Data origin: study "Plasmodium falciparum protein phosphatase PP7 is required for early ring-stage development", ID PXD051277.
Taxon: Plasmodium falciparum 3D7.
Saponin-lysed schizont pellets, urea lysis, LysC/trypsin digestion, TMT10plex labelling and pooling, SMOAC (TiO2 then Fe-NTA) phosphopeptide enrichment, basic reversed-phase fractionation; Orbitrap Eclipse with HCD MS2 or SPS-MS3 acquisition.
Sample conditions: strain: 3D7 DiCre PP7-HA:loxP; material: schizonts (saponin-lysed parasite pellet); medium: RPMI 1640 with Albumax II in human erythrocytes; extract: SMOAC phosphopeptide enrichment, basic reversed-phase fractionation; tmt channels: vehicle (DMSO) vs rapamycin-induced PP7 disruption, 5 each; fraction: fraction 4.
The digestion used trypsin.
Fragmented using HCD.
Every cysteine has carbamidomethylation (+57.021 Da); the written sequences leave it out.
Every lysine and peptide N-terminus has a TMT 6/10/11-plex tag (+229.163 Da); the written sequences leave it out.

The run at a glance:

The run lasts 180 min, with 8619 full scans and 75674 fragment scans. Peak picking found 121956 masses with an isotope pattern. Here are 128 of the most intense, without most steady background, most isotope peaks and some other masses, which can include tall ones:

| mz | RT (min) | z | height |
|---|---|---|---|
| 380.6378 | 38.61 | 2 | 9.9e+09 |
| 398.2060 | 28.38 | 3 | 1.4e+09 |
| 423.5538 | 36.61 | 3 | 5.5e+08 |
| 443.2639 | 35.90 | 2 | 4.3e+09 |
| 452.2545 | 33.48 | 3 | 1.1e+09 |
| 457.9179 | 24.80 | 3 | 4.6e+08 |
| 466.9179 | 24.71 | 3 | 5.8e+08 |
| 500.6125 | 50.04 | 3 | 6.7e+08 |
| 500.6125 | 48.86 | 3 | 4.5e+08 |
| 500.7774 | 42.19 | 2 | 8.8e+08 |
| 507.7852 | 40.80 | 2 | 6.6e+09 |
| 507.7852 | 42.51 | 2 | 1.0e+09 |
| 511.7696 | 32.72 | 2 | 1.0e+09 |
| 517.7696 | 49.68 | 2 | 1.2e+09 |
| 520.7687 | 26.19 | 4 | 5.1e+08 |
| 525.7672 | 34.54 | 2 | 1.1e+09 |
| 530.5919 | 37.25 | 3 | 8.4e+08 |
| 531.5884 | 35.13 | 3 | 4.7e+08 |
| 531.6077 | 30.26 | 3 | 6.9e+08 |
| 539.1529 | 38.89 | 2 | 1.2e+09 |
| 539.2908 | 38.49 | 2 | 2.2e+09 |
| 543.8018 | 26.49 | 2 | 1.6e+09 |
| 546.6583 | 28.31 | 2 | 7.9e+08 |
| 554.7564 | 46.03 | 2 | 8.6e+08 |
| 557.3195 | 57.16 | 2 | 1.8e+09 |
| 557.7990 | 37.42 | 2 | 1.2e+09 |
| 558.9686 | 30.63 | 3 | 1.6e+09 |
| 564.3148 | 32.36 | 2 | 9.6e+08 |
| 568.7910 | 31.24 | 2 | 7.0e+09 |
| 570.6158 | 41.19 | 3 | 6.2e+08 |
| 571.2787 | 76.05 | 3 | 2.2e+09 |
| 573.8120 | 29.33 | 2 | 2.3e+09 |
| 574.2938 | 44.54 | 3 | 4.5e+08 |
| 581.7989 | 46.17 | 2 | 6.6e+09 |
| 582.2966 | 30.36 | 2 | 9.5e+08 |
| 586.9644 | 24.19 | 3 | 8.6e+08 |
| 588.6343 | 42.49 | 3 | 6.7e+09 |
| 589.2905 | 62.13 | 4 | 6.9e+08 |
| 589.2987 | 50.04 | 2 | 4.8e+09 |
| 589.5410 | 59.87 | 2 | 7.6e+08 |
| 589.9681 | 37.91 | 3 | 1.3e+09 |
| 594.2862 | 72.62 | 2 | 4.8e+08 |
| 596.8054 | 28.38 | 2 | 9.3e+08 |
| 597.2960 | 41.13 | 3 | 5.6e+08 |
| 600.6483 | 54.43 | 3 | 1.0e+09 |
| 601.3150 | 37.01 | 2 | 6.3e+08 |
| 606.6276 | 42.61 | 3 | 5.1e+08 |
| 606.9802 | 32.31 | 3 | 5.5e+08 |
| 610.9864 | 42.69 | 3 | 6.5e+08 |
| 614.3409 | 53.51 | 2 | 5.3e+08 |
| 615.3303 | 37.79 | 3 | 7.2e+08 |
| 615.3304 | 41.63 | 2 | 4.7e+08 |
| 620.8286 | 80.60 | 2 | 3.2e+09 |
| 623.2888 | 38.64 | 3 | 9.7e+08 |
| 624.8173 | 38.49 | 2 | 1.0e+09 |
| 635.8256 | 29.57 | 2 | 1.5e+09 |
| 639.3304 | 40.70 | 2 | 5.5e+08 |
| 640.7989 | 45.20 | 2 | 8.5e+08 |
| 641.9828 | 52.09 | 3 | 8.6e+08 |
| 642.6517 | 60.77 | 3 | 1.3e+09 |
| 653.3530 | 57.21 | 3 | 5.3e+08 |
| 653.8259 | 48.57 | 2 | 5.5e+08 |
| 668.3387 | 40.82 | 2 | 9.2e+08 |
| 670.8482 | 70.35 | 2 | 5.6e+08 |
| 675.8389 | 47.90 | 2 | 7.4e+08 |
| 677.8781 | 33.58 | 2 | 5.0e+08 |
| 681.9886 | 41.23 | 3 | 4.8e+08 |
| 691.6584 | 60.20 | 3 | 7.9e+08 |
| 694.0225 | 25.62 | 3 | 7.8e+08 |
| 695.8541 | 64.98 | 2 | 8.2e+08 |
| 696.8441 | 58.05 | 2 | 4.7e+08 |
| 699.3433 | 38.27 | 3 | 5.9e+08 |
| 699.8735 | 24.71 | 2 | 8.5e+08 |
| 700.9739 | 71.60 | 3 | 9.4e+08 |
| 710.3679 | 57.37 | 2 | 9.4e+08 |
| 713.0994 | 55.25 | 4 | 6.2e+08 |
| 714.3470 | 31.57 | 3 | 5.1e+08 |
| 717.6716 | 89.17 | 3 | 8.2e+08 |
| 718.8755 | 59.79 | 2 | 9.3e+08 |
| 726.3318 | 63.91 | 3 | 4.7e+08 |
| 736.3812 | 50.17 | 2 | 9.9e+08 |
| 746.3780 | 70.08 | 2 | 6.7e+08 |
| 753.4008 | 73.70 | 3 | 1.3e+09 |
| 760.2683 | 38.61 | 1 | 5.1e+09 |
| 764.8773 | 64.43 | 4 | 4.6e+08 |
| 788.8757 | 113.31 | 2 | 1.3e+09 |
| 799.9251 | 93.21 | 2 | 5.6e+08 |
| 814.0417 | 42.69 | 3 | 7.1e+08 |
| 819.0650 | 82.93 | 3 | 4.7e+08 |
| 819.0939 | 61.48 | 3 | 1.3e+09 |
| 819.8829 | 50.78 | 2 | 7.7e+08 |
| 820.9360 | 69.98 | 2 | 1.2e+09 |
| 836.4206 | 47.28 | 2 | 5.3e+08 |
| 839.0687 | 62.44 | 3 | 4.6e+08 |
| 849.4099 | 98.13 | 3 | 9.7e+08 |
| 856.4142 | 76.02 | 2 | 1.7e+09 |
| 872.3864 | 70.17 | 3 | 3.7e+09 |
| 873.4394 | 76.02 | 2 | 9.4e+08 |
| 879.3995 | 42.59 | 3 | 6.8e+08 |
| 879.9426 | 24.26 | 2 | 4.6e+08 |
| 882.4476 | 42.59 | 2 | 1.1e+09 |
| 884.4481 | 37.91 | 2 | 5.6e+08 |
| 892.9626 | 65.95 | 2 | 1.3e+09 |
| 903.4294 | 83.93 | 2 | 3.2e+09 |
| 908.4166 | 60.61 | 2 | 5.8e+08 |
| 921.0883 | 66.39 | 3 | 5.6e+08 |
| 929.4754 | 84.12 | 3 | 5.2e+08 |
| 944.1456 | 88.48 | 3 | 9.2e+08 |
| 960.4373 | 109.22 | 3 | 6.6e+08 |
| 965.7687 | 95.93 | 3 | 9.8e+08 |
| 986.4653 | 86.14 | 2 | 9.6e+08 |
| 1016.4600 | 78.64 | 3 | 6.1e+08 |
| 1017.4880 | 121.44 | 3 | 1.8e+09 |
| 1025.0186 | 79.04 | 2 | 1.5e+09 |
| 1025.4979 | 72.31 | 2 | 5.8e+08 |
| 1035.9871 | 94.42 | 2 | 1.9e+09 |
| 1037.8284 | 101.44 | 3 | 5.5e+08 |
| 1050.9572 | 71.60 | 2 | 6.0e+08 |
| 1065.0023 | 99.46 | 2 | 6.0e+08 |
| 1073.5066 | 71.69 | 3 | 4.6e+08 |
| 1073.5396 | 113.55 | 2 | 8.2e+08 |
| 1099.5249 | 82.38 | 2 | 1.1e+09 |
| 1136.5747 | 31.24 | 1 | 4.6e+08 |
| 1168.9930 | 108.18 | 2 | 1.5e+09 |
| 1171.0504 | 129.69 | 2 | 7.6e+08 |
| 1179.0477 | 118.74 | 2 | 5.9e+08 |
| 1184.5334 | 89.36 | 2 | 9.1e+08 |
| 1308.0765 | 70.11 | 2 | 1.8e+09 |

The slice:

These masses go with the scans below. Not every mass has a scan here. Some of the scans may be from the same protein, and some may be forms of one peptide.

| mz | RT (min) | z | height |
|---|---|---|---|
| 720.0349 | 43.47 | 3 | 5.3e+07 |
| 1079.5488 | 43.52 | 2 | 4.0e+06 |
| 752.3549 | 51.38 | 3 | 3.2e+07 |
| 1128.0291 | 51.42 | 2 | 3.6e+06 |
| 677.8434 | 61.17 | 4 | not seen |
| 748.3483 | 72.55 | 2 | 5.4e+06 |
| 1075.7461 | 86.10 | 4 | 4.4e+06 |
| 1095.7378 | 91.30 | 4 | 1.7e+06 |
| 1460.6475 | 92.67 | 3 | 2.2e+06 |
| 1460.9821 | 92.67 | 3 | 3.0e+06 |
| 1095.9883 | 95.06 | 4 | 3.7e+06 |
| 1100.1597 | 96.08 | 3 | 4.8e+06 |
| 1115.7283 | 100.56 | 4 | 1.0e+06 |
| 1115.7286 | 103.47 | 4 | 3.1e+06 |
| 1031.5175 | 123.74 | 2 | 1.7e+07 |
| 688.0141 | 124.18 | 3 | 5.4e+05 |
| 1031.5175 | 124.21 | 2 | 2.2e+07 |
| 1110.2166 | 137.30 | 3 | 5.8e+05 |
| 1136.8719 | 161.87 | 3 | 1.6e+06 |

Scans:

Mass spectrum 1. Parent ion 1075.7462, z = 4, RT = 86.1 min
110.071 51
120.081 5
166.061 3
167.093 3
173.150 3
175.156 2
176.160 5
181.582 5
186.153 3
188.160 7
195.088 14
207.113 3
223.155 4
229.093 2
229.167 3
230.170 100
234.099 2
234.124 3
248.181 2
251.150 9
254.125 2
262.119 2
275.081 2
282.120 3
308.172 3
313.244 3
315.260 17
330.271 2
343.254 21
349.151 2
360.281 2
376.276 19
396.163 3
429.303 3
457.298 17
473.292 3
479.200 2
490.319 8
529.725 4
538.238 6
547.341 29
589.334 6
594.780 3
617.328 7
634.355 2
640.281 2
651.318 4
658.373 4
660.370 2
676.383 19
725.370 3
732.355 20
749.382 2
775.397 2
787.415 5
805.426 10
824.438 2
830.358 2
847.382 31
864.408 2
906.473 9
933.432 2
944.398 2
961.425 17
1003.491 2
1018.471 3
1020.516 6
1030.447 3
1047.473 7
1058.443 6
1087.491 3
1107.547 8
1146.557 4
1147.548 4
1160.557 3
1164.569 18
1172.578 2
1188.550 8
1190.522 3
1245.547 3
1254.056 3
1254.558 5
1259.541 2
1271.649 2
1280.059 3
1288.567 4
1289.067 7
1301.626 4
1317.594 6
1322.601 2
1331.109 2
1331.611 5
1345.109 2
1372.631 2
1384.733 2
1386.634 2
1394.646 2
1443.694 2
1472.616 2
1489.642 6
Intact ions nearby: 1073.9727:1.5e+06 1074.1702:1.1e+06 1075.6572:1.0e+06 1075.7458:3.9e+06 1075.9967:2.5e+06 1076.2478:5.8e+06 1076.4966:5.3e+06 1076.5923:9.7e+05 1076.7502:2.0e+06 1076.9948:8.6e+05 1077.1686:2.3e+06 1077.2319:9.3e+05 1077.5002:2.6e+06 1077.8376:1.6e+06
Leading candidate: INCDDNNLEGDSFNVANRNDS[+79.9663]IVLHGSNTEEGNK
Confidence in the match: high
Competing matches: INCDDNNLEGDS[+79.9663]FNVANRNDSIVLHGSNTEEGNK - very low
Localization is not certain.
What each peak is for the leading candidate:
- immonium H, 110.071
- immonium F, 120.081
- internal HG-CO, 167.093
- internal HG, 195.088
- internal LH-CO, 223.155
- internal NN, 229.093
- intact tag, 230.170
- internal FN-CO, 234.124
- internal LH, 251.150
- internal FN, 262.119
- internal NC, 275.081
- internal HGS, 282.120
- internal LHG, 308.172
- a1, 315.260
- b1, 343.254
- internal SFN, 349.151
- y1, 376.276
- internal HGSN, 396.163
- a2, 429.303
- b2, 457.298
- y2-NH3, 473.292
- y2, 490.319
- y3, 547.341
- a3, 589.334
- b3, 617.328
- y10++, 651.318
- y4-H2O, 658.373
- y4, 676.383
- b4, 732.355
- y5-H2O, 787.415
- y5, 805.426
- b5-NH3, 830.358
- b5, 847.382
- y6, 906.473
- a6, 933.432
- b6-NH3, 944.398
- b6, 961.425
- y7-NH3, 1003.491
- y7, 1020.516
- b7-NH3, 1058.443
- y8, 1107.547
- y9-H2O, 1146.557
- y9-NH3, 1147.548
- a8, 1160.557
- y9, 1164.569
- b8, 1188.550
- b20-NH3++, 1245.547
- b20++, 1254.056
- b20++ isotope, 1254.558
- b21-H3PO4++, 1288.567
- b21-H3PO4++ isotope, 1289.067
- y10, 1301.626
- b9, 1317.594
- b22-H3PO4++, 1345.109
- b23-H3PO4++, 1394.646
- b11-NH3, 1472.616
- b11, 1489.642

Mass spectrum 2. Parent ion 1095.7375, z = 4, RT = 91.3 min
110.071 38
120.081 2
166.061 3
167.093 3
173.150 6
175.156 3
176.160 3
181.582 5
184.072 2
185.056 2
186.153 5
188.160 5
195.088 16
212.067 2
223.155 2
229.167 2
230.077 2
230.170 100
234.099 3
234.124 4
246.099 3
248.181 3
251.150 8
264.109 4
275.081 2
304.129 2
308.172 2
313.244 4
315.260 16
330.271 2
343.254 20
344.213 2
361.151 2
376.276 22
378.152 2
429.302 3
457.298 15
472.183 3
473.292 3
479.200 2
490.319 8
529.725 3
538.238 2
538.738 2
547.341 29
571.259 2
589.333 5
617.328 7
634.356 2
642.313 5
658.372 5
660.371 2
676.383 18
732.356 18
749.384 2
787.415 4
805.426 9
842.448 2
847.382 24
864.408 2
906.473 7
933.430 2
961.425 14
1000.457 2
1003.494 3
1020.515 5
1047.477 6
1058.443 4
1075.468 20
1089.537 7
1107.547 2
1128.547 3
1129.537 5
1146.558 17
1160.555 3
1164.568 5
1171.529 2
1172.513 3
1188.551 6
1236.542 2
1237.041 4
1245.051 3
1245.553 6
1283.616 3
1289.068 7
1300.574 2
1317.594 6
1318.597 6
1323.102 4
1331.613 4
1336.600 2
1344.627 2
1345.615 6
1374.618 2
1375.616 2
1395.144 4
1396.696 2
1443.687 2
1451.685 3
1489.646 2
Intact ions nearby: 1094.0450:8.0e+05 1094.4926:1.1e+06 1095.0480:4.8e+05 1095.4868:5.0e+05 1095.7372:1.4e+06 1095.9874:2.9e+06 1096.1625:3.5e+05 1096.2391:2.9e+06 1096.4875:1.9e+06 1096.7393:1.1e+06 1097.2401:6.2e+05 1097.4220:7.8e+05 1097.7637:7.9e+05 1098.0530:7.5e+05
Relative to scan 1, the neutral mass is about 79.97 Da heavier. Recurring here: that scan's b11, y1, y2, y3, y4, y5, y6 and y7.
Leading candidate: INCDDNNLEGDS[+79.9663]FNVANRNDSIVLHGS[+79.9663]NTEEGNK
Confidence in the match: high
Competing matches: INCDDNNLEGDSFNVANRNDS[+79.9663]IVLHGS[+79.9663]NTEEGNK - very low; INCDDNNLEGDS[+79.9663]FNVANRNDS[+79.9663]IVLHGSNTEEGNK - very low
Localization is not certain.
What each peak is for the leading candidate:
- immonium H, 110.071
- immonium F, 120.081
- internal HG-CO, 167.093
- internal HG, 195.088
- internal LH-CO, 223.155
- internal DN, 230.077
- intact tag, 230.170
- internal LH, 251.150
- internal NC, 275.081
- internal LHG, 308.172
- a1, 315.260
- b1, 343.254
- y1, 376.276
- a2, 429.302
- b2, 457.298
- y2-NH3, 473.292
- y2, 490.319
- y3, 547.341
- a3, 589.333
- b3, 617.328
- y10-H3PO4++, 642.313
- y4-H2O, 658.372
- y4, 676.383
- b4, 732.356
- y5-H2O, 787.415
- y5, 805.426
- b5, 847.382
- y6, 906.473
- a6, 933.430
- b6, 961.425
- y7-NH3, 1003.494
- y7, 1020.515
- a7, 1047.477
- b7-NH3, 1058.443
- b7, 1075.468
- y8-H3PO4, 1089.537
- y9-H3PO4, 1146.558
- a8, 1160.555
- b8-NH3, 1171.529
- b8, 1188.551
- b20-H3PO4++, 1245.051
- b20-H3PO4++ isotope, 1245.553
- y10-H3PO4, 1283.616
- b9-NH3, 1300.574
- b9, 1317.594
- b9 isotope, 1318.597
- b10, 1374.618
- b10 isotope, 1375.616
- y11-H3PO4, 1396.696
- b11, 1489.646

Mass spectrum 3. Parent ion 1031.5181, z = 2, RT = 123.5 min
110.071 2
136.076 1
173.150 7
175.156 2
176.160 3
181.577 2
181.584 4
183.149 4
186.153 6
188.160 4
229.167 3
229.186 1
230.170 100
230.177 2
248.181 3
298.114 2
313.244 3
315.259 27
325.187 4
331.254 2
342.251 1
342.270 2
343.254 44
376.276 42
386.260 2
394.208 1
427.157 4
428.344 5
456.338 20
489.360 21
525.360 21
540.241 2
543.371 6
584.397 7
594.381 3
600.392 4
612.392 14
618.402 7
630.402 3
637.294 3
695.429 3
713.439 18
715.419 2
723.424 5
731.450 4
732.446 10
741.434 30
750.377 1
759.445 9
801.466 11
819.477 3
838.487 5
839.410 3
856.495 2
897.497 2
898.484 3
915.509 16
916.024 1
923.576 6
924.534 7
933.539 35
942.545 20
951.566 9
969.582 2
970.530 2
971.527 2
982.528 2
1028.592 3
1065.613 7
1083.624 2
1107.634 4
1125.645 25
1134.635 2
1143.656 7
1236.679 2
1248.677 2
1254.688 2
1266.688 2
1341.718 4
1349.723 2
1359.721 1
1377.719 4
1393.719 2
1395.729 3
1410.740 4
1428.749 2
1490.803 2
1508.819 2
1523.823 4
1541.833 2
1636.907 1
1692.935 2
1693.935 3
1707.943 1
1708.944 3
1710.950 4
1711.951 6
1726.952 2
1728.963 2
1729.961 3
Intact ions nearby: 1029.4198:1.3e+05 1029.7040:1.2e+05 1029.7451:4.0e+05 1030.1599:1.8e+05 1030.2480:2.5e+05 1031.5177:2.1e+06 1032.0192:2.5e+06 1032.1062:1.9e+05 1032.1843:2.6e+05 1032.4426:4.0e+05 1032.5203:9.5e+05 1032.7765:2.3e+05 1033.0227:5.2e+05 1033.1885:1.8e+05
Leading candidate: LLSS[+79.9663]EPINS[+79.9663]NEIK
Confidence in the match: low
Competing matches: LLS[+79.9663]SEPINS[+79.9663]NEIK - low
Localization is not certain.
What each peak is for the leading candidate:
- intact tag, 230.170
- a1, 315.259
- internal PIN, 325.187
- b1, 343.254
- y1, 376.276
- a2, 428.344
- b2, 456.338
- y2, 489.360
- b3-H2O, 525.360
- b3, 543.371
- y3-H2O, 600.392
- b4-H3PO4, 612.392
- y3, 618.402
- y4-NH3, 715.419
- y4, 732.446
- b5-H3PO4, 741.434
- y5-H3PO4, 801.466
- b6-H3PO4, 838.487
- b5, 839.410
- y6-H3PO4, 915.509
- b7-H3PO4, 951.566
- p-H3PO4++, 982.528
- y7-H3PO4, 1028.592
- b8-H3PO4, 1065.613
- y8-H3PO4, 1125.645
- y9-H3PO4, 1254.688

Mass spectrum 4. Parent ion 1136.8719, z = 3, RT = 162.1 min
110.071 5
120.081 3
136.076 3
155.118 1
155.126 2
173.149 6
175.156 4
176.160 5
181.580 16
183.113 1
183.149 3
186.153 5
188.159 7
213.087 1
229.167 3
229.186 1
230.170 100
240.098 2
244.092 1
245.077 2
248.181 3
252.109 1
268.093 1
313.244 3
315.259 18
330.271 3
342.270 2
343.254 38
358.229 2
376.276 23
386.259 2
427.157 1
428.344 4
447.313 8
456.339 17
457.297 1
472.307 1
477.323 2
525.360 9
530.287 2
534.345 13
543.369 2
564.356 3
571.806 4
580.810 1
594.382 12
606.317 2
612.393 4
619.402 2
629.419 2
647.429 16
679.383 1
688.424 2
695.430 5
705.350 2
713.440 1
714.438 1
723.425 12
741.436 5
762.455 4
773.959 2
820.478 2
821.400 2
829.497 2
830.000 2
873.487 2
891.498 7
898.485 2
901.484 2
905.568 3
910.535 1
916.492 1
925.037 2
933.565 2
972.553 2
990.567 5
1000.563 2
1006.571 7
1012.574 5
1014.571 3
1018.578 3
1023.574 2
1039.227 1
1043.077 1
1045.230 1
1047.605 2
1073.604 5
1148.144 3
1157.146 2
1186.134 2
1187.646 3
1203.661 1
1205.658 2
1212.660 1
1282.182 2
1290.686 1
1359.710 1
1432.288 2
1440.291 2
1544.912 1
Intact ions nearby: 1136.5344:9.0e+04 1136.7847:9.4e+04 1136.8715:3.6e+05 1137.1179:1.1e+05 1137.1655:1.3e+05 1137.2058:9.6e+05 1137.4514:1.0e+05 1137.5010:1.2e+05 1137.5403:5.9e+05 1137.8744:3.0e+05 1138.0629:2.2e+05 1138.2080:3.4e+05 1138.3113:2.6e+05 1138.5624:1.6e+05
Leading candidate: no peptide assigned

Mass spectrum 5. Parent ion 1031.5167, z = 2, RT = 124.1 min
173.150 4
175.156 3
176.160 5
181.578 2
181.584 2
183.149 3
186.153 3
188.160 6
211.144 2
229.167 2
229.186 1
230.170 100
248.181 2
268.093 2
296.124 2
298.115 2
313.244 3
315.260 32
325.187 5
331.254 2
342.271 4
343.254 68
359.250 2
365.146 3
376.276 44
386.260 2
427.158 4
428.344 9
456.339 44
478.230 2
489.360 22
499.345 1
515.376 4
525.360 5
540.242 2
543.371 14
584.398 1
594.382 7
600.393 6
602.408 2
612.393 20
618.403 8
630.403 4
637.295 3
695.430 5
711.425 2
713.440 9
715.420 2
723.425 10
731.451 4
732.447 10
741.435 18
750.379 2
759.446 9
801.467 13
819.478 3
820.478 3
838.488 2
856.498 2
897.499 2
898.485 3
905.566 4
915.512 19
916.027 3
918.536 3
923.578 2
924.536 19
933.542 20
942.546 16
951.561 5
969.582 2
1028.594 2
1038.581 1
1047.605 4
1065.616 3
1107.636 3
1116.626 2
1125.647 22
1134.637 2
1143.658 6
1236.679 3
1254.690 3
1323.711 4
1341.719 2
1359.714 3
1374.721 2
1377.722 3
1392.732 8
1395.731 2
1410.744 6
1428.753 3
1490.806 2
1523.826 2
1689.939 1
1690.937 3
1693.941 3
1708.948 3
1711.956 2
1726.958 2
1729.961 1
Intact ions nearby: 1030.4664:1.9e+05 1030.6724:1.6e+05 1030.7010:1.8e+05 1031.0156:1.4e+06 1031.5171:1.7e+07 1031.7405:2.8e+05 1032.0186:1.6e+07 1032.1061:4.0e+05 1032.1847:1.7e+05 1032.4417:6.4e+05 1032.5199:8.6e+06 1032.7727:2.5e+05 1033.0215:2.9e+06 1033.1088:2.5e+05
Leading candidate: LLSS[+79.9663]EPINS[+79.9663]NEIK
Confidence in the match: high
Competing matches: LLS[+79.9663]SEPINS[+79.9663]NEIK - very low
Localization is not certain.
What each peak is for the leading candidate:
- internal PI-CO, 183.149
- internal PI, 211.144
- intact tag, 230.170
- a1, 315.260
- internal PIN, 325.187
- b1, 343.254
- y1-NH3, 359.250
- y1, 376.276
- a2, 428.344
- b2, 456.339
- y2, 489.360
- a3, 515.376
- b3-H2O, 525.360
- b3, 543.371
- y3-H2O, 600.393
- b4-H3PO4, 612.393
- y3, 618.403
- y4-NH3, 715.420
- y4, 732.447
- b5-H3PO4, 741.435
- y5-H3PO4, 801.467
- b6-H3PO4, 838.488
- y6-H3PO4, 915.512
- y7-H3PO4, 1028.594
- b8-H3PO4, 1065.616
- y8-H3PO4, 1125.647
- y9-H3PO4, 1254.690

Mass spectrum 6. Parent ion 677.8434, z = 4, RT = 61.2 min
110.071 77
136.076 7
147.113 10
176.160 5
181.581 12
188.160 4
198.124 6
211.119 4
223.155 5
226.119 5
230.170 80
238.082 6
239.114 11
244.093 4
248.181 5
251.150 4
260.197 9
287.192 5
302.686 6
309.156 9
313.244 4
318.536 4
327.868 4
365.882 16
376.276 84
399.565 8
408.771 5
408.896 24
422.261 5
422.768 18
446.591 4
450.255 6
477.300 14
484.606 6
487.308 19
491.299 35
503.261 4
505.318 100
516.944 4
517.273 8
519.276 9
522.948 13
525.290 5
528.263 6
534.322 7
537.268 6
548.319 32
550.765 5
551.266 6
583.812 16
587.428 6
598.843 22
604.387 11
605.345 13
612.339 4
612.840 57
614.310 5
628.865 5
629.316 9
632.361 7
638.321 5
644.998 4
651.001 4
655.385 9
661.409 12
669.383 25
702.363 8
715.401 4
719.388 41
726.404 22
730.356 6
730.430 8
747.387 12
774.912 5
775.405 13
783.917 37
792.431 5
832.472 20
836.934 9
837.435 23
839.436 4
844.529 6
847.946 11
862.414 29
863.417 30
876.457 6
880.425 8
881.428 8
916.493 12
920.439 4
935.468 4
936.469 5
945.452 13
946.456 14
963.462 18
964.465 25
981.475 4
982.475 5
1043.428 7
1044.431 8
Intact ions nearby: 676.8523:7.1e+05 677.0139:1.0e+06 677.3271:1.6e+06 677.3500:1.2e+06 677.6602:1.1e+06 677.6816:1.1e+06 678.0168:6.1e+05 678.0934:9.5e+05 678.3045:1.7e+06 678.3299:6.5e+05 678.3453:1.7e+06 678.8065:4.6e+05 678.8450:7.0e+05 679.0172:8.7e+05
Leading candidate: KQEHNELNDQGES[+79.9663]GVEK
Confidence in the match: very high
Competing matches: nothing close
What each peak is:
- immonium H, 110.071
- intact tag, 230.170
- internal NE, 244.093
- b4+++, 327.868
- b5+++, 365.882
- y1, 376.276
- b6+++, 408.896
- b3++, 422.768
- b7+++, 446.591
- b8+++, 484.606
- y2-H2O, 487.308
- b4++, 491.299
- y2, 505.318
- b9+++, 522.948
- b5++, 548.319
- b1, 587.428
- y3, 604.387
- b6++, 612.840
- y4, 661.409
- b7++, 669.383
- b8++, 726.404
- y5-H3PO4, 730.430
- b9-H2O++, 774.912
- b9-NH3++, 775.405
- b9++, 783.917
- b10-NH3++, 839.436
- b3, 844.529
- b10++, 847.946
- b11++, 876.457
- y7-H3PO4, 916.493

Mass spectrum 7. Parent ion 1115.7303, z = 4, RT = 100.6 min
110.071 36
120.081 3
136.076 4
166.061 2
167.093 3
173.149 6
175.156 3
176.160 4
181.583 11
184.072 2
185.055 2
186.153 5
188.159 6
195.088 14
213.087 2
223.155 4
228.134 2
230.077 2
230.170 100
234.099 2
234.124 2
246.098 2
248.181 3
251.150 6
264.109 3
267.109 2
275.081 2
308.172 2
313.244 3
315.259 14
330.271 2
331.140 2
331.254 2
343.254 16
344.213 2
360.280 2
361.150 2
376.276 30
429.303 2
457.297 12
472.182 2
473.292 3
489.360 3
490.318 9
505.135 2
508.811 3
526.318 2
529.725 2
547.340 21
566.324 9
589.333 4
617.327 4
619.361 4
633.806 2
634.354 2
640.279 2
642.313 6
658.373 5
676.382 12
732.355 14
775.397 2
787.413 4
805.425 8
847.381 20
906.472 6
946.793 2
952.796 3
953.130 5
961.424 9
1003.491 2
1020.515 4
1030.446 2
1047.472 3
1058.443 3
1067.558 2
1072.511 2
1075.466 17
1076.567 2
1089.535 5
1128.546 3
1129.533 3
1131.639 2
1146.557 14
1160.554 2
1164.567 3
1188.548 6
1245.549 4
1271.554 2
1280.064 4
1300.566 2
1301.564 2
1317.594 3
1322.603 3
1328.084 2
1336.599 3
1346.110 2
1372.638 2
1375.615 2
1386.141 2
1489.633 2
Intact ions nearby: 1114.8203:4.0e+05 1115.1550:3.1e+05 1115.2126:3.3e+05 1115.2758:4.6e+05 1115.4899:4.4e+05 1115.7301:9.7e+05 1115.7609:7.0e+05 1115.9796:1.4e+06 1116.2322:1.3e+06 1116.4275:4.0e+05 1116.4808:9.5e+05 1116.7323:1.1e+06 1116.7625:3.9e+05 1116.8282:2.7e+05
Relative to scan 2, the neutral mass is about 79.97 Da heavier. Shared peaks include scan 2's b11, y1, y2, y3, y4, y5, y6 and y7.
Leading candidate: INCDDNNLEGDS[+79.9663]FNVANRNDS[+79.9663]IVLHGS[+79.9663]NTEEGNK
Confidence in the match: moderate
Competing matches: nothing close
What each peak is:
- immonium H, 110.071
- immonium F, 120.081
- internal HG-CO, 167.093
- internal HG, 195.088
- internal LH-CO, 223.155
- internal NL, 228.134
- internal DN, 230.077
- intact tag, 230.170
- internal LH, 251.150
- internal NC, 275.081
- internal LHG, 308.172
- a1, 315.259
- b1, 343.254
- y1, 376.276
- a2, 429.303
- b2, 457.297
- y2-NH3, 473.292
- y2, 490.318
- internal NCDD, 505.135
- y3, 547.340
- a3, 589.333
- b3, 617.327
- y10-H3PO4++, 642.313
- y4-H2O, 658.373
- y4, 676.382
- b4, 732.355
- y5-H2O, 787.413
- y5, 805.425
- b5, 847.381
- y6, 906.472
- b6, 961.424
- y7-NH3, 1003.491
- y7, 1020.515
- a7, 1047.472
- b7-NH3, 1058.443
- b7, 1075.466
- y8-H3PO4, 1089.535
- y9-H3PO4, 1146.557
- a8, 1160.554
- b8, 1188.548
- b9-NH3, 1300.566
- b9-NH3 isotope, 1301.564
- b9, 1317.594
- b11, 1489.633

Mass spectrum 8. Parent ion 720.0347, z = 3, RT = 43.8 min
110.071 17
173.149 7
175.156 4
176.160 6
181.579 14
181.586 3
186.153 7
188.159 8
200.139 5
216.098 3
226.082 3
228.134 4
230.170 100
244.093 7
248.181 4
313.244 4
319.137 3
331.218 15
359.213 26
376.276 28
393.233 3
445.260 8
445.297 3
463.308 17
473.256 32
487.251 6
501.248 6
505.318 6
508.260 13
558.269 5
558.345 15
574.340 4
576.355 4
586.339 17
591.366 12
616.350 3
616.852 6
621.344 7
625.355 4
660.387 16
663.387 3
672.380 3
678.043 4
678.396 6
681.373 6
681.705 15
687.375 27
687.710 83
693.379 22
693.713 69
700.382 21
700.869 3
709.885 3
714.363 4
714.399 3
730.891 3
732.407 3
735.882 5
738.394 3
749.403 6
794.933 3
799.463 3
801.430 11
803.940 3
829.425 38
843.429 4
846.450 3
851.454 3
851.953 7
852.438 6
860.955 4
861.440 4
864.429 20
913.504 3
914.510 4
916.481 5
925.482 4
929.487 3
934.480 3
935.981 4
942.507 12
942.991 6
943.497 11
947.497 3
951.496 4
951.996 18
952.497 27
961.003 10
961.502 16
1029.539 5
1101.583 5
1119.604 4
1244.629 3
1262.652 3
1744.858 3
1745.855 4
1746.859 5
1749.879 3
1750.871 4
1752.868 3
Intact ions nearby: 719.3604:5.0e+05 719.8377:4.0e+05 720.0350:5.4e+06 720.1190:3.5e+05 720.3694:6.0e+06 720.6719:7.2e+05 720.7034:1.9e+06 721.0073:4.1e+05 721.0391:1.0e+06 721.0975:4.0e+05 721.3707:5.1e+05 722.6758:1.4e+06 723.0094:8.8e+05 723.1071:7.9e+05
Leading candidate: ENINEISTNRS[+79.9663]QSK
Confidence in the match: high
Competing matches: ENINEIST[+79.9663]NRSQSK - very low
Localization is not certain.
What each peak is for the leading candidate:
- intact tag, 230.170
- a1, 331.218
- b1, 359.213
- y1, 376.276
- a2, 445.260
- y2-H2O, 445.297
- y2, 463.308
- b2, 473.256
- a3, 558.345
- y3-NH3, 574.340
- b3, 586.339
- y3, 591.366
- y9-H3PO4++, 616.350
- y4-H3PO4, 660.387
- p-H3PO4+++, 687.375
- b4, 700.382
- b10++, 700.869
- p-NH3+++, 714.363
- a5, 801.430
- b5, 829.425
- y12++, 843.429
- y13-H3PO4++, 851.454
- a6, 914.510
- b6-NH3, 925.482
- b6, 942.507
- b7, 1029.539
- b9, 1244.629

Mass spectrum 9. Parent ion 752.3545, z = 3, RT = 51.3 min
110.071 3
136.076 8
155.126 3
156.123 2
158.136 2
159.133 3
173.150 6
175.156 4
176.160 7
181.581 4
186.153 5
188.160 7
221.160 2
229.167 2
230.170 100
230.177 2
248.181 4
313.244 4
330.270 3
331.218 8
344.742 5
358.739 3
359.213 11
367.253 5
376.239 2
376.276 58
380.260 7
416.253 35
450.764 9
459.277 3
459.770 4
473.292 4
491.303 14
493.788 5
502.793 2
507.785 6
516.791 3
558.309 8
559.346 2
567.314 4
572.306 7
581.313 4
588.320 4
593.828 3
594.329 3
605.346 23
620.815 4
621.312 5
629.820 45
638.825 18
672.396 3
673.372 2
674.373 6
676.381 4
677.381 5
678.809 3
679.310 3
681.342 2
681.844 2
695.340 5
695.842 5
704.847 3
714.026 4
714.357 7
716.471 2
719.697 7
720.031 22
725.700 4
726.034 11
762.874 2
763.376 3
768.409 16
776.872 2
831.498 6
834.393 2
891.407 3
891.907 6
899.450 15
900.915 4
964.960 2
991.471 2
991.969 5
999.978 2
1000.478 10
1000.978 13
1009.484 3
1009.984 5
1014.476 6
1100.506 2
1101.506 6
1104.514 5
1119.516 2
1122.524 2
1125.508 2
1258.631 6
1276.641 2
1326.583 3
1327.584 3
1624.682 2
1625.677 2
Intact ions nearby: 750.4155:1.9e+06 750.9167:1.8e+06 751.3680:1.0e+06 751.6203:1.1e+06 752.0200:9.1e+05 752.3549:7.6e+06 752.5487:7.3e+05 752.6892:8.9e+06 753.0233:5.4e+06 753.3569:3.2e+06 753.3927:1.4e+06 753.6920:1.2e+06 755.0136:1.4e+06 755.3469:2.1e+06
Leading candidate: EKDS[+79.9663]NEDMYNDK
Confidence in the match: very high
Competing matches: nothing close
What each peak is:
- immonium Y, 136.076
- intact tag, 230.170
- a1, 331.218
- b2++, 358.739
- b1, 359.213
- y1, 376.276
- b3++, 416.253
- b4-H3PO4++, 450.764
- y2-H2O, 473.292
- y2, 491.303
- b5-H3PO4++, 507.785
- b6-H3PO4++, 572.306
- y3-NH3, 588.320
- y3, 605.346
- b7-H3PO4++, 629.820
- b7++, 678.809
- b7++ isotope, 679.310
- b8-H3PO4++, 695.340
- b8-H3PO4++ isotope, 695.842
- b2, 716.471
- p-H3PO4+++, 719.697
- y4, 768.409
- b9-H3PO4++, 776.872
- b3, 831.498
- b11-H3PO4++, 891.407
- b11-H3PO4++ isotope, 891.907
- y5, 899.450
- y6, 1014.476
- y7-H2O, 1125.508
- b7-H3PO4, 1258.631
- y9-H3PO4, 1326.583
- y9-H3PO4 isotope, 1327.584

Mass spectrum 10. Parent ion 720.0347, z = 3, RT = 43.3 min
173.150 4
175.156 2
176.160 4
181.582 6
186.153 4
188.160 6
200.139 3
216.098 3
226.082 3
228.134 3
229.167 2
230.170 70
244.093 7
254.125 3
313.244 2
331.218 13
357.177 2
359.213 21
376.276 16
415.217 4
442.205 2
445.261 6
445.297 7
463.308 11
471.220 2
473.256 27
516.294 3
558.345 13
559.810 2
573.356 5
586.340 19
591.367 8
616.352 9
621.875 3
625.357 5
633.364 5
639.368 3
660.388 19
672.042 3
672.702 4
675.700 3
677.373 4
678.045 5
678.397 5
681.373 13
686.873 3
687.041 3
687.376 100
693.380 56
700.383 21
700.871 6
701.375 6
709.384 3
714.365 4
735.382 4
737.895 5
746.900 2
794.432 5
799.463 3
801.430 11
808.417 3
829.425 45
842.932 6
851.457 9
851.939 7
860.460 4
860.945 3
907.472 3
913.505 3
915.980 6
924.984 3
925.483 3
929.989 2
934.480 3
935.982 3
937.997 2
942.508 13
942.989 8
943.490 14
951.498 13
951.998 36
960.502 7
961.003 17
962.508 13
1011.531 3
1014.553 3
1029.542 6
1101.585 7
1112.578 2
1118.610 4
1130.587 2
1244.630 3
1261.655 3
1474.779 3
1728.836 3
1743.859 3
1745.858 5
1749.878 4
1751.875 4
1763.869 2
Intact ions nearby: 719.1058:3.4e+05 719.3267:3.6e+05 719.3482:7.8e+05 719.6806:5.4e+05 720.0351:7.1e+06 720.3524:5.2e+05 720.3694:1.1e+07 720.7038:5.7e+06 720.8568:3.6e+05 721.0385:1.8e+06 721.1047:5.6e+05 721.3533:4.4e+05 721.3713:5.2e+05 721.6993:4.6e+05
The same precursor as scan 8. The peaks in common include scan 8's b5, b6, b7, b9, b10++, y1, y2 and y3.
Leading candidate: ENINEISTNRS[+79.9663]QSK
Confidence in the match: high
Competing matches: nothing close
What each peak is:
- internal NI-CO, 200.139
- internal TN, 216.098
- internal NE-H2O, 226.082
- internal NI, 228.134
- intact tag, 230.170
- internal NE, 244.093
- a1, 331.218
- internal INE, 357.177
- b1, 359.213
- y1, 376.276
- a2, 445.261
- y2-H2O, 445.297
- y2, 463.308
- internal NINE, 471.220
- b2, 473.256
- y7-H3PO4++, 516.294
- a3, 558.345
- y8-H3PO4++, 559.810
- y3-H2O, 573.356
- b3, 586.340
- y3, 591.367
- y9-H3PO4++, 616.352
- y4-H3PO4, 660.388
- p-H3PO4+++, 687.376
- b4, 700.383
- b10++, 700.871
- b10++ isotope, 701.375
- p-NH3+++, 714.365
- b11-H3PO4++, 735.382
- y11-H3PO4++, 737.895
- y12-H3PO4++, 794.432
- a5, 801.430
- b5, 829.425
- b13-H3PO4++, 842.932
- y13-H3PO4++, 851.457
- b6-NH3, 925.483
- b6, 942.508
- b7-H2O, 1011.531
- b7, 1029.542
- b8-H2O, 1112.578
- y8-H3PO4, 1118.610
- b8, 1130.587
- b9, 1244.630
- y11-H3PO4, 1474.779

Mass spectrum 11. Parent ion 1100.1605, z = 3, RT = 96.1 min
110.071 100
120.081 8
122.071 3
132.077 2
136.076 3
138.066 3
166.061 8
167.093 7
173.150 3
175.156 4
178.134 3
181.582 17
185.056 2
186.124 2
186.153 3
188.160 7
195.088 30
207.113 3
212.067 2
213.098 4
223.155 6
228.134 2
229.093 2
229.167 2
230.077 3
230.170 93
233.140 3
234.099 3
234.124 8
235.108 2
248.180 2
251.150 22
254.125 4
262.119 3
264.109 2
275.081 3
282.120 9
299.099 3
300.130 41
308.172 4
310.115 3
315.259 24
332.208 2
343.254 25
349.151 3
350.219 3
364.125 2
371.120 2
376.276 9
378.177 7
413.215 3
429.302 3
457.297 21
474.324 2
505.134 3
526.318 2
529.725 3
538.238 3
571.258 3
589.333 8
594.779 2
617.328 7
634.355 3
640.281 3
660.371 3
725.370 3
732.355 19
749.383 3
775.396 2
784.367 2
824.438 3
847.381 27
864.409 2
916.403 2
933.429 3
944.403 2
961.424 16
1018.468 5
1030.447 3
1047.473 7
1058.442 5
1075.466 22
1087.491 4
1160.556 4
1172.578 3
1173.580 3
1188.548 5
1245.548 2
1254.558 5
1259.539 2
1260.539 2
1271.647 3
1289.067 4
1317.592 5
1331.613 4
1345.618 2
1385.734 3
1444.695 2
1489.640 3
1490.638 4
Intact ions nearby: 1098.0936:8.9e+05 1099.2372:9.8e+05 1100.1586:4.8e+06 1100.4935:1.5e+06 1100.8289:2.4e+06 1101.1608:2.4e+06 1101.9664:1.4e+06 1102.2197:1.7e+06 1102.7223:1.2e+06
Relative to scan 1, this peptide measures about 1001.50 Da lighter. Shared peaks include scan 1's b2, b3, b4, b5, b6, b8, b9 and b11. Shifted by that mass: scan 1's y10 to 300.130 (y3 here).
Leading candidate: INCDDNNLEGDSFNVANRNDS[+79.9663]IVLHGS
Confidence in the match: moderate
Competing matches: INCDDNNLEGDS[+79.9663]FNVANRNDSIVLHGS - very low
Localization is not certain.
What each peak is for the leading candidate:
- immonium H, 110.071
- immonium F, 120.081
- internal HG-CO, 167.093
- internal HG, 195.088
- y4++, 207.113
- internal LH-CO, 223.155
- internal NL, 228.134
- internal NN, 229.093
- internal DN, 230.077
- intact tag, 230.170
- internal FN-CO, 234.124
- internal SF, 235.108
- internal LH, 251.150
- internal FN, 262.119
- internal NC, 275.081
- y3-H2O, 282.120
- y3, 300.130
- internal LHG, 308.172
- a1, 315.259
- b1, 343.254
- internal SFN, 349.151
- internal VLH, 350.219
- y4, 413.215
- a2, 429.302
- b2, 457.297
- internal NCDD, 505.134
- a3, 589.333
- b3, 617.328
- b4, 732.355
- b5, 847.381
- a6, 933.429
- b6-NH3, 944.403
- b6, 961.424
- a7, 1047.473
- b7-NH3, 1058.442
- b7, 1075.466
- a8, 1160.556
- b8, 1188.548
- b20-NH3++, 1245.548
- b9, 1317.592
- b11, 1489.640
- b11 isotope, 1490.638

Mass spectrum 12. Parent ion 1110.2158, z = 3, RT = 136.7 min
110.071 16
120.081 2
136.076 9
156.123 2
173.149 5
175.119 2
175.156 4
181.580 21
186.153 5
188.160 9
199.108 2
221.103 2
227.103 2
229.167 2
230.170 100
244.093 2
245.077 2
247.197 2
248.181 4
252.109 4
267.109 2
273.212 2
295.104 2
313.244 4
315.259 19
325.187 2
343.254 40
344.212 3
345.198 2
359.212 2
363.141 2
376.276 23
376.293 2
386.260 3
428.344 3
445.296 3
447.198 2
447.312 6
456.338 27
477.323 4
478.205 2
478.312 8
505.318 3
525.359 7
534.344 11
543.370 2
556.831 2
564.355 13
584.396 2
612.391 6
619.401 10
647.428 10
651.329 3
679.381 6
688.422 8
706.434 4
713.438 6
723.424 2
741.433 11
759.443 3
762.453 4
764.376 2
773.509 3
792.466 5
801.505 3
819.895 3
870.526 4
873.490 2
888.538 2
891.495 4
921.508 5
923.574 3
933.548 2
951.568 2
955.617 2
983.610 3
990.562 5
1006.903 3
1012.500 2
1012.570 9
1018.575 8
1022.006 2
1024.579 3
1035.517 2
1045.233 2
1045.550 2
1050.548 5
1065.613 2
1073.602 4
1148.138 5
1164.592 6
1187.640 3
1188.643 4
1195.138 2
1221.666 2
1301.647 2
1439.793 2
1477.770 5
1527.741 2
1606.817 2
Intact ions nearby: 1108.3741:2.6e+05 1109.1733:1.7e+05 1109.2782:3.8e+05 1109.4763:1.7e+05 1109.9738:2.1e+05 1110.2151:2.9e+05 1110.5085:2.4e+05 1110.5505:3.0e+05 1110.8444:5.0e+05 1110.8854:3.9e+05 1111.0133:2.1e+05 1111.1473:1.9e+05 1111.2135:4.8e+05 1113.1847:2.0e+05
Against scan 5, the neutral mass is about 1266.61 Da heavier. Shared peaks include scan 5's b1, b2, b3 and y1.
Leading candidate: LLSS[+79.9663]EPINS[+79.9663]NEIKNT[+79.9663]VEDISAK
Confidence in the match: moderate
Competing matches: LLS[+79.9663]SEPINS[+79.9663]NEIKNT[+79.9663]VEDISAK - very low
Localization is not certain.
What each peak is for the leading candidate:
- intact tag, 230.170
- a1, 315.259
- internal PIN, 325.187
- b1, 343.254
- y1, 376.276
- a2, 428.344
- y2, 447.312
- b2, 456.338
- b3-H2O, 525.359
- y3, 534.344
- b3, 543.370
- b4-H3PO4, 612.391
- y4, 647.428
- b5-H3PO4, 741.433
- y5, 762.453
- y6-H2O, 873.490
- y6, 891.495
- b7-H3PO4, 951.568
- y7, 990.562
- b8-H3PO4, 1065.613
- y8-H3PO4, 1073.602
- y9-H3PO4, 1187.640
- y9-H3PO4 isotope, 1188.643

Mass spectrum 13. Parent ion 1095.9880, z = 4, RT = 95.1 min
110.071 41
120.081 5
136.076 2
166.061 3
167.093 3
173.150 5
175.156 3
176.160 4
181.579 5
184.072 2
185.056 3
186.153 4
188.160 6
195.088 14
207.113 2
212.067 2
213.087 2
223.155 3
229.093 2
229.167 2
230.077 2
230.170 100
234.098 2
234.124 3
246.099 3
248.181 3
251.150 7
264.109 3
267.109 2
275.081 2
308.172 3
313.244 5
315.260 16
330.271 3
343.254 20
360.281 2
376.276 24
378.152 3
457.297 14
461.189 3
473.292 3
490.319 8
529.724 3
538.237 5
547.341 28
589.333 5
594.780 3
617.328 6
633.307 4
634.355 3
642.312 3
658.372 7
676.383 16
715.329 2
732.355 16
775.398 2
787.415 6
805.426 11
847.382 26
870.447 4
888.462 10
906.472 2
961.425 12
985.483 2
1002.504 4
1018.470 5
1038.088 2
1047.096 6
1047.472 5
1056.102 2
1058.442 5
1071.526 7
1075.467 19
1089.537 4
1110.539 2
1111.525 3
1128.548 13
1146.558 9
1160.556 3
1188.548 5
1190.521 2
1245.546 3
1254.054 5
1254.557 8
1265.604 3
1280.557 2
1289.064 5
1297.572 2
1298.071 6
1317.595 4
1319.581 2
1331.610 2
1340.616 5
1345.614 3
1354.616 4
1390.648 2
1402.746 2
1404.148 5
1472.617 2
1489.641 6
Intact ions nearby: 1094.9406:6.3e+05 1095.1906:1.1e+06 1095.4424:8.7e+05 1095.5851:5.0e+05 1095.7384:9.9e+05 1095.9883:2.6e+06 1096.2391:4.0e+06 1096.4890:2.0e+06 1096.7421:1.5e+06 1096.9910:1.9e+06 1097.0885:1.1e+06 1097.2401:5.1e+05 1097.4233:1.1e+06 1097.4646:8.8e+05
Leading candidate: INCDDNNLEGDSFNVANRNDS[+79.9663]IVLHGS[+79.9663]NTEEGNK isolated at M+1
Confidence in the match: low
Competing matches: INCDDNNLEGDSFNVANRNDS[+79.9663]IVLHGSNT[+79.9663]EEGNK isolated at M+1 - very low; INCDDNNLEGDS[+79.9663]FNVANRNDSIVLHGS[+79.9663]NTEEGNK isolated at M+1 - very low
Localization is not certain.
What each peak is for the leading candidate:
- immonium H, 110.071
- immonium F, 120.081
- internal HG-CO, 167.093
- internal HG, 195.088
- internal LH-CO, 223.155
- internal NN, 229.093
- internal DN, 230.077
- intact tag, 230.170
- internal LH, 251.150
- internal NC, 275.081
- internal LHG, 308.172
- a1, 315.260
- b1, 343.254
- y1, 376.276
- b2, 457.297
- y2-NH3, 473.292
- y2, 490.319
- y3, 547.341
- a3, 589.333
- b3, 617.328
- y10-H3PO4++, 642.312
- y4-H2O, 658.372
- y4, 676.383
- b4-NH3, 715.329
- b4, 732.355
- y5-H2O, 787.415
- y5, 805.426
- b5, 847.382
- y6-H2O, 888.462
- y6, 906.472
- b6, 961.425
- y7-H2O, 1002.504
- a7, 1047.472
- b7-NH3, 1058.442
- b7, 1075.467
- y8-H3PO4, 1089.537
- y9-H3PO4, 1146.558
- a8, 1160.556
- b8, 1188.548
- b20-NH3++, 1245.546
- b20++, 1254.054
- b20++ isotope, 1254.557
- b9, 1317.595
- b11-NH3, 1472.617
- b11, 1489.641

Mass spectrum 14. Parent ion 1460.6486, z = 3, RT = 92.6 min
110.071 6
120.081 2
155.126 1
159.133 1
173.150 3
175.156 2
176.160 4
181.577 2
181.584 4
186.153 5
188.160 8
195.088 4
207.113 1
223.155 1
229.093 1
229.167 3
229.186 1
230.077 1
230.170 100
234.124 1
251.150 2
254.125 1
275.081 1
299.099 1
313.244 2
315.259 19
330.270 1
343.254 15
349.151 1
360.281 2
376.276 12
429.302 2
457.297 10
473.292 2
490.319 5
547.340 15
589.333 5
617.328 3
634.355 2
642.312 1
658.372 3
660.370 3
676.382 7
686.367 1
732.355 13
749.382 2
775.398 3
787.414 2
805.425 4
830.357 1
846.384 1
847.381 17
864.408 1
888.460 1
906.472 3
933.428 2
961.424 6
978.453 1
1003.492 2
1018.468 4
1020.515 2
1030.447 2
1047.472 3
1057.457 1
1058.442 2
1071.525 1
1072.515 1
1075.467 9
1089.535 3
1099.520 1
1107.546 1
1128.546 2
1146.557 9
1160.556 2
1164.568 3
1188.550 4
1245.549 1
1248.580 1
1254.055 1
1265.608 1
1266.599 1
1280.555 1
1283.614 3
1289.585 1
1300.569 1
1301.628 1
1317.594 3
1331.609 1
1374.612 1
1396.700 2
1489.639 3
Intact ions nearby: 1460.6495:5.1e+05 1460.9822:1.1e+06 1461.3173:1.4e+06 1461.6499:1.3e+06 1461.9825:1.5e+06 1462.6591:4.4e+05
The same neutral mass as scan 2, at another charge. A modification may sit on another residue here, which would move the fragments between the two sites. Shared peaks include scan 2's b11, y1, y2, y3, y4, y5, y6 and y7.
Leading candidate: INCDDNNLEGDSFNVANRNDS[+79.9663]IVLHGS[+79.9663]NTEEGNK
Confidence in the match: moderate
Competing matches: INCDDNNLEGDS[+79.9663]FNVANRNDS[+79.9663]IVLHGSNTEEGNK - very low; INCDDNNLEGDS[+79.9663]FNVANRNDSIVLHGS[+79.9663]NTEEGNK - very low
Localization is not certain.
What each peak is for the leading candidate:
- immonium H, 110.071
- immonium F, 120.081
- internal HG, 195.088
- internal LH-CO, 223.155
- internal NN, 229.093
- internal DN, 230.077
- intact tag, 230.170
- internal LH, 251.150
- internal NC, 275.081
- a1, 315.259
- b1, 343.254
- internal SFN, 349.151
- y1, 376.276
- a2, 429.302
- b2, 457.297
- y2-NH3, 473.292
- y2, 490.319
- y3, 547.340
- a3, 589.333
- b3, 617.328
- y10-H3PO4++, 642.312
- y4-H2O, 658.372
- y4, 676.382
- b4, 732.355
- y5-H2O, 787.414
- y5, 805.425
- b5-NH3, 830.357
- b5, 847.381
- y6-H2O, 888.460
- y6, 906.472
- a6, 933.428
- b6, 961.424
- y7-NH3, 1003.492
- y7, 1020.515
- a7, 1047.472
- b7-H2O, 1057.457
- b7-NH3, 1058.442
- b7, 1075.467
- y8-H3PO4, 1089.535
- y9-H3PO4, 1146.557
- a8, 1160.556
- b8, 1188.550
- b20-NH3++, 1245.549
- b20++, 1254.055
- y10-H3PO4, 1283.614
- b9-NH3, 1300.569
- b9, 1317.594
- b10, 1374.612
- y11-H3PO4, 1396.700
- b11, 1489.639

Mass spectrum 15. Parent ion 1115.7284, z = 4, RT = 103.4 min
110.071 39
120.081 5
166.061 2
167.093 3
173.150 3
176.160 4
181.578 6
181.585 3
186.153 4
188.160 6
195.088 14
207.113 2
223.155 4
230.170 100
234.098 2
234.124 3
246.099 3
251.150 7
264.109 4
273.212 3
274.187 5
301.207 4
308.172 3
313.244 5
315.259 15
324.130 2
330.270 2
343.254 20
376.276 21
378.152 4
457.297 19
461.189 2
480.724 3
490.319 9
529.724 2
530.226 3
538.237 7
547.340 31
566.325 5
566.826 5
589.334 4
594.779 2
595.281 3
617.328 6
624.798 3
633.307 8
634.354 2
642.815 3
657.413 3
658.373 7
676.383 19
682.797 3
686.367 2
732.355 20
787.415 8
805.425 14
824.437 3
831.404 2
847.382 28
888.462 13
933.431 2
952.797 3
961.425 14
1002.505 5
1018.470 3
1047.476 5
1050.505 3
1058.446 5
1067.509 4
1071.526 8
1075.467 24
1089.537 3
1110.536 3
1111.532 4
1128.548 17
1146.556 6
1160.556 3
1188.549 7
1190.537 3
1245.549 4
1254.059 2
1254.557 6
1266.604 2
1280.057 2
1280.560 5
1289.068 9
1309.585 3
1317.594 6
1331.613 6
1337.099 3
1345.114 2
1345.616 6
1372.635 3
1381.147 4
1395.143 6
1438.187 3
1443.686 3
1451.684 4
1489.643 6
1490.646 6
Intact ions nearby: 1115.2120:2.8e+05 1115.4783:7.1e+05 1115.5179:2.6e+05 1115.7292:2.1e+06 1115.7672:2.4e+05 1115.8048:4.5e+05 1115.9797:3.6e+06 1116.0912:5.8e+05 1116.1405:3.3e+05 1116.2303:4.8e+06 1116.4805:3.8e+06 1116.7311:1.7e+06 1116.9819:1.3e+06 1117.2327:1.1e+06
Compared with scan 2, the neutral mass is about 79.96 Da heavier. Shared peaks include scan 2's b8, b9, b11, y1, y2, y3, y4 and y5.
Leading candidate: INCDDNNLEGDS[+79.9663]FNVANRNDS[+79.9663]IVLHGSNT[+79.9663]EEGNK
Confidence in the match: high
Competing matches: INCDDNNLEGDS[+79.9663]FNVANRNDS[+79.9663]IVLHGS[+79.9663]NTEEGNK - very low
Localization is not certain.
What each peak is for the leading candidate:
- immonium H, 110.071
- immonium F, 120.081
- internal HG-CO, 167.093
- internal HG, 195.088
- internal LH-CO, 223.155
- intact tag, 230.170
- internal LH, 251.150
- internal LHG, 308.172
- a1, 315.259
- b1, 343.254
- y1, 376.276
- b2, 457.297
- y2, 490.319
- y3, 547.340
- a3, 589.334
- b3, 617.328
- y4-H2O, 658.373
- y4, 676.383
- b4, 732.355
- y5-H2O, 787.415
- y5, 805.425
- b5, 847.382
- y6-H3PO4, 888.462
- a6, 933.431
- b6, 961.425
- y7-H3PO4, 1002.505
- a7, 1047.476
- b7-NH3, 1058.446
- b7, 1075.467
- y8-H3PO4, 1089.537
- y9-H3PO4, 1146.556
- a8, 1160.556
- b8, 1188.549
- b9, 1317.594
- b11, 1489.643
- b11 isotope, 1490.646

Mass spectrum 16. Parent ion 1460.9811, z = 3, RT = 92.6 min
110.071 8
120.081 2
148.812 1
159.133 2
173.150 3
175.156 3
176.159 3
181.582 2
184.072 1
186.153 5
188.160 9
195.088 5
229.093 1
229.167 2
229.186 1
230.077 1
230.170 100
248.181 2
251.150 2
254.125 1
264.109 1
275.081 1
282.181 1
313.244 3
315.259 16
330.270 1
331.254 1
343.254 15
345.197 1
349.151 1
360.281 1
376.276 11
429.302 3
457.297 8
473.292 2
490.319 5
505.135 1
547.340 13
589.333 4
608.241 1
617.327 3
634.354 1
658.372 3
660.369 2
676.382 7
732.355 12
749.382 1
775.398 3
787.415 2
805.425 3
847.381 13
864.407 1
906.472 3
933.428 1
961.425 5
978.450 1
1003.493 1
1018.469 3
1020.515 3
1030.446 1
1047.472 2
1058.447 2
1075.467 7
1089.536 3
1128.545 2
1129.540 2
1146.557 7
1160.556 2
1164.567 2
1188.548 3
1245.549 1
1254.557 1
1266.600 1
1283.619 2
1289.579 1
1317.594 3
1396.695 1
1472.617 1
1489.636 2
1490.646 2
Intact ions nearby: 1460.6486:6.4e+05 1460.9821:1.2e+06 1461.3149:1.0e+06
Leading candidate: INCDDNNLEGDSFNVANRNDS[+79.9663]IVLHGS[+79.9663]NTEEGNK isolated at M+1
Confidence in the match: low
Competing matches: INCDDNNLEGDS[+79.9663]FNVANRNDSIVLHGS[+79.9663]NTEEGNK isolated at M+1 - low
Localization is not certain.
What each peak is for the leading candidate:
- immonium H, 110.071
- immonium F, 120.081
- internal HG, 195.088
- internal NN, 229.093
- internal DN, 230.077
- intact tag, 230.170
- internal LH, 251.150
- internal NC, 275.081
- a1, 315.259
- b1, 343.254
- internal SFN, 349.151
- y1, 376.276
- a2, 429.302
- b2, 457.297
- y2-NH3, 473.292
- y2, 490.319
- internal NCDD, 505.135
- y3, 547.340
- a3, 589.333
- b3, 617.327
- y4-H2O, 658.372
- y4, 676.382
- b4, 732.355
- y5-H2O, 787.415
- y5, 805.425
- b5, 847.381
- y6, 906.472
- a6, 933.428
- b6, 961.425
- y7-NH3, 1003.493
- y7, 1020.515
- a7, 1047.472
- b7-NH3, 1058.447
- b7, 1075.467
- y8-H3PO4, 1089.536
- y9-H3PO4, 1146.557
- a8, 1160.556
- b8, 1188.548
- b20-NH3++, 1245.549
- y10-H3PO4, 1283.619
- b9, 1317.594
- y11-H3PO4, 1396.695
- b11-NH3, 1472.617
- b11, 1489.636
- b11 isotope, 1490.646

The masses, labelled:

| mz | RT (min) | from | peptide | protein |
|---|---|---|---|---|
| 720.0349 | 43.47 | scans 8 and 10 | ENINEISTNRS[+79.9663]QSK | FHA domain-containing protein, putative (Q8IEN7) |
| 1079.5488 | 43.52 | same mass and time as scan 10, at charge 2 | ENINEISTNRS[+79.9663]QSK | FHA domain-containing protein, putative (Q8IEN7) |
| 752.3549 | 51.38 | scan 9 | EKDS[+79.9663]NEDMYNDK | FHA domain-containing protein, putative (Q8IEN7) |
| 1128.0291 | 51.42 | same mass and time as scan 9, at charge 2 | EKDS[+79.9663]NEDMYNDK | FHA domain-containing protein, putative (Q8IEN7) |
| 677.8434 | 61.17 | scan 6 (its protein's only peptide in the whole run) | KQEHNELNDQGES[+79.9663]GVEK | UMP-CMP kinase, putative (Q8I231) (rests on one peptide) |
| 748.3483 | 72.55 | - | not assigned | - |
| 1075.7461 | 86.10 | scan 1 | INCDDNNLEGDSFNVANRNDS[+79.9663]IVLHGSNTEEGNK (site uncertain) | Uncharacterized protein (C6KSU4) |
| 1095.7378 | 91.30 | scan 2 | INCDDNNLEGDS[+79.9663]FNVANRNDSIVLHGS[+79.9663]NTEEGNK (site uncertain) | Uncharacterized protein (C6KSU4) |
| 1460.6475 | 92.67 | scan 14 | INCDDNNLEGDSFNVANRNDS[+79.9663]IVLHGS[+79.9663]NTEEGNK (site uncertain) | Uncharacterized protein (C6KSU4) |
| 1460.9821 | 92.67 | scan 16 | INCDDNNLEGDSFNVANRNDS[+79.9663]IVLHGS[+79.9663]NTEEGNK isolated at M+1 (site uncertain) | Uncharacterized protein (C6KSU4) |
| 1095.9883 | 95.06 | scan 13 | INCDDNNLEGDSFNVANRNDS[+79.9663]IVLHGS[+79.9663]NTEEGNK isolated at M+1 (site uncertain) | Uncharacterized protein (C6KSU4) |
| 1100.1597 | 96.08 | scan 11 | INCDDNNLEGDSFNVANRNDS[+79.9663]IVLHGS (site uncertain) | Uncharacterized protein (C6KSU4) |
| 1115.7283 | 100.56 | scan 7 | INCDDNNLEGDS[+79.9663]FNVANRNDS[+79.9663]IVLHGS[+79.9663]NTEEGNK (uncertain) | Uncharacterized protein (C6KSU4), if the peptide is right |
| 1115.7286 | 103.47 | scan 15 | INCDDNNLEGDS[+79.9663]FNVANRNDS[+79.9663]IVLHGSNT[+79.9663]EEGNK (site uncertain) | Uncharacterized protein (C6KSU4) |
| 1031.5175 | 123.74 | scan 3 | LLSS[+79.9663]EPINS[+79.9663]NEIK (site uncertain) | Uncharacterized protein (C6KSU4) |
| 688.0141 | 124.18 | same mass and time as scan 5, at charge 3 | LLSS[+79.9663]EPINS[+79.9663]NEIK (site uncertain) | Uncharacterized protein (C6KSU4) |
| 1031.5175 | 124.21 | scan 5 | LLSS[+79.9663]EPINS[+79.9663]NEIK (site uncertain) | Uncharacterized protein (C6KSU4) |
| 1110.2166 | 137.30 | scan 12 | LLSS[+79.9663]EPINS[+79.9663]NEIKNT[+79.9663]VEDISAK (uncertain) | Uncharacterized protein (C6KSU4), if the peptide is right |
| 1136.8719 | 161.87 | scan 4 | not assigned | - |

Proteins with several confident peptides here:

- Scans 1, 2, 3, 5, 11, 13, 14, 15 and 16: 3 peptides of Uncharacterized protein (PF3D7_0609700, C6KSU4). These scans cover residues 1687-1733 of its 1901 residues. Scans 7 and 12 may belong here too.
- Scans 8, 9 and 10: 2 peptides of FHA domain-containing protein, putative (PF3D7_1307800, Q8IEN7). These scans cover residues 65-78 and 80-91 of its 561 residues.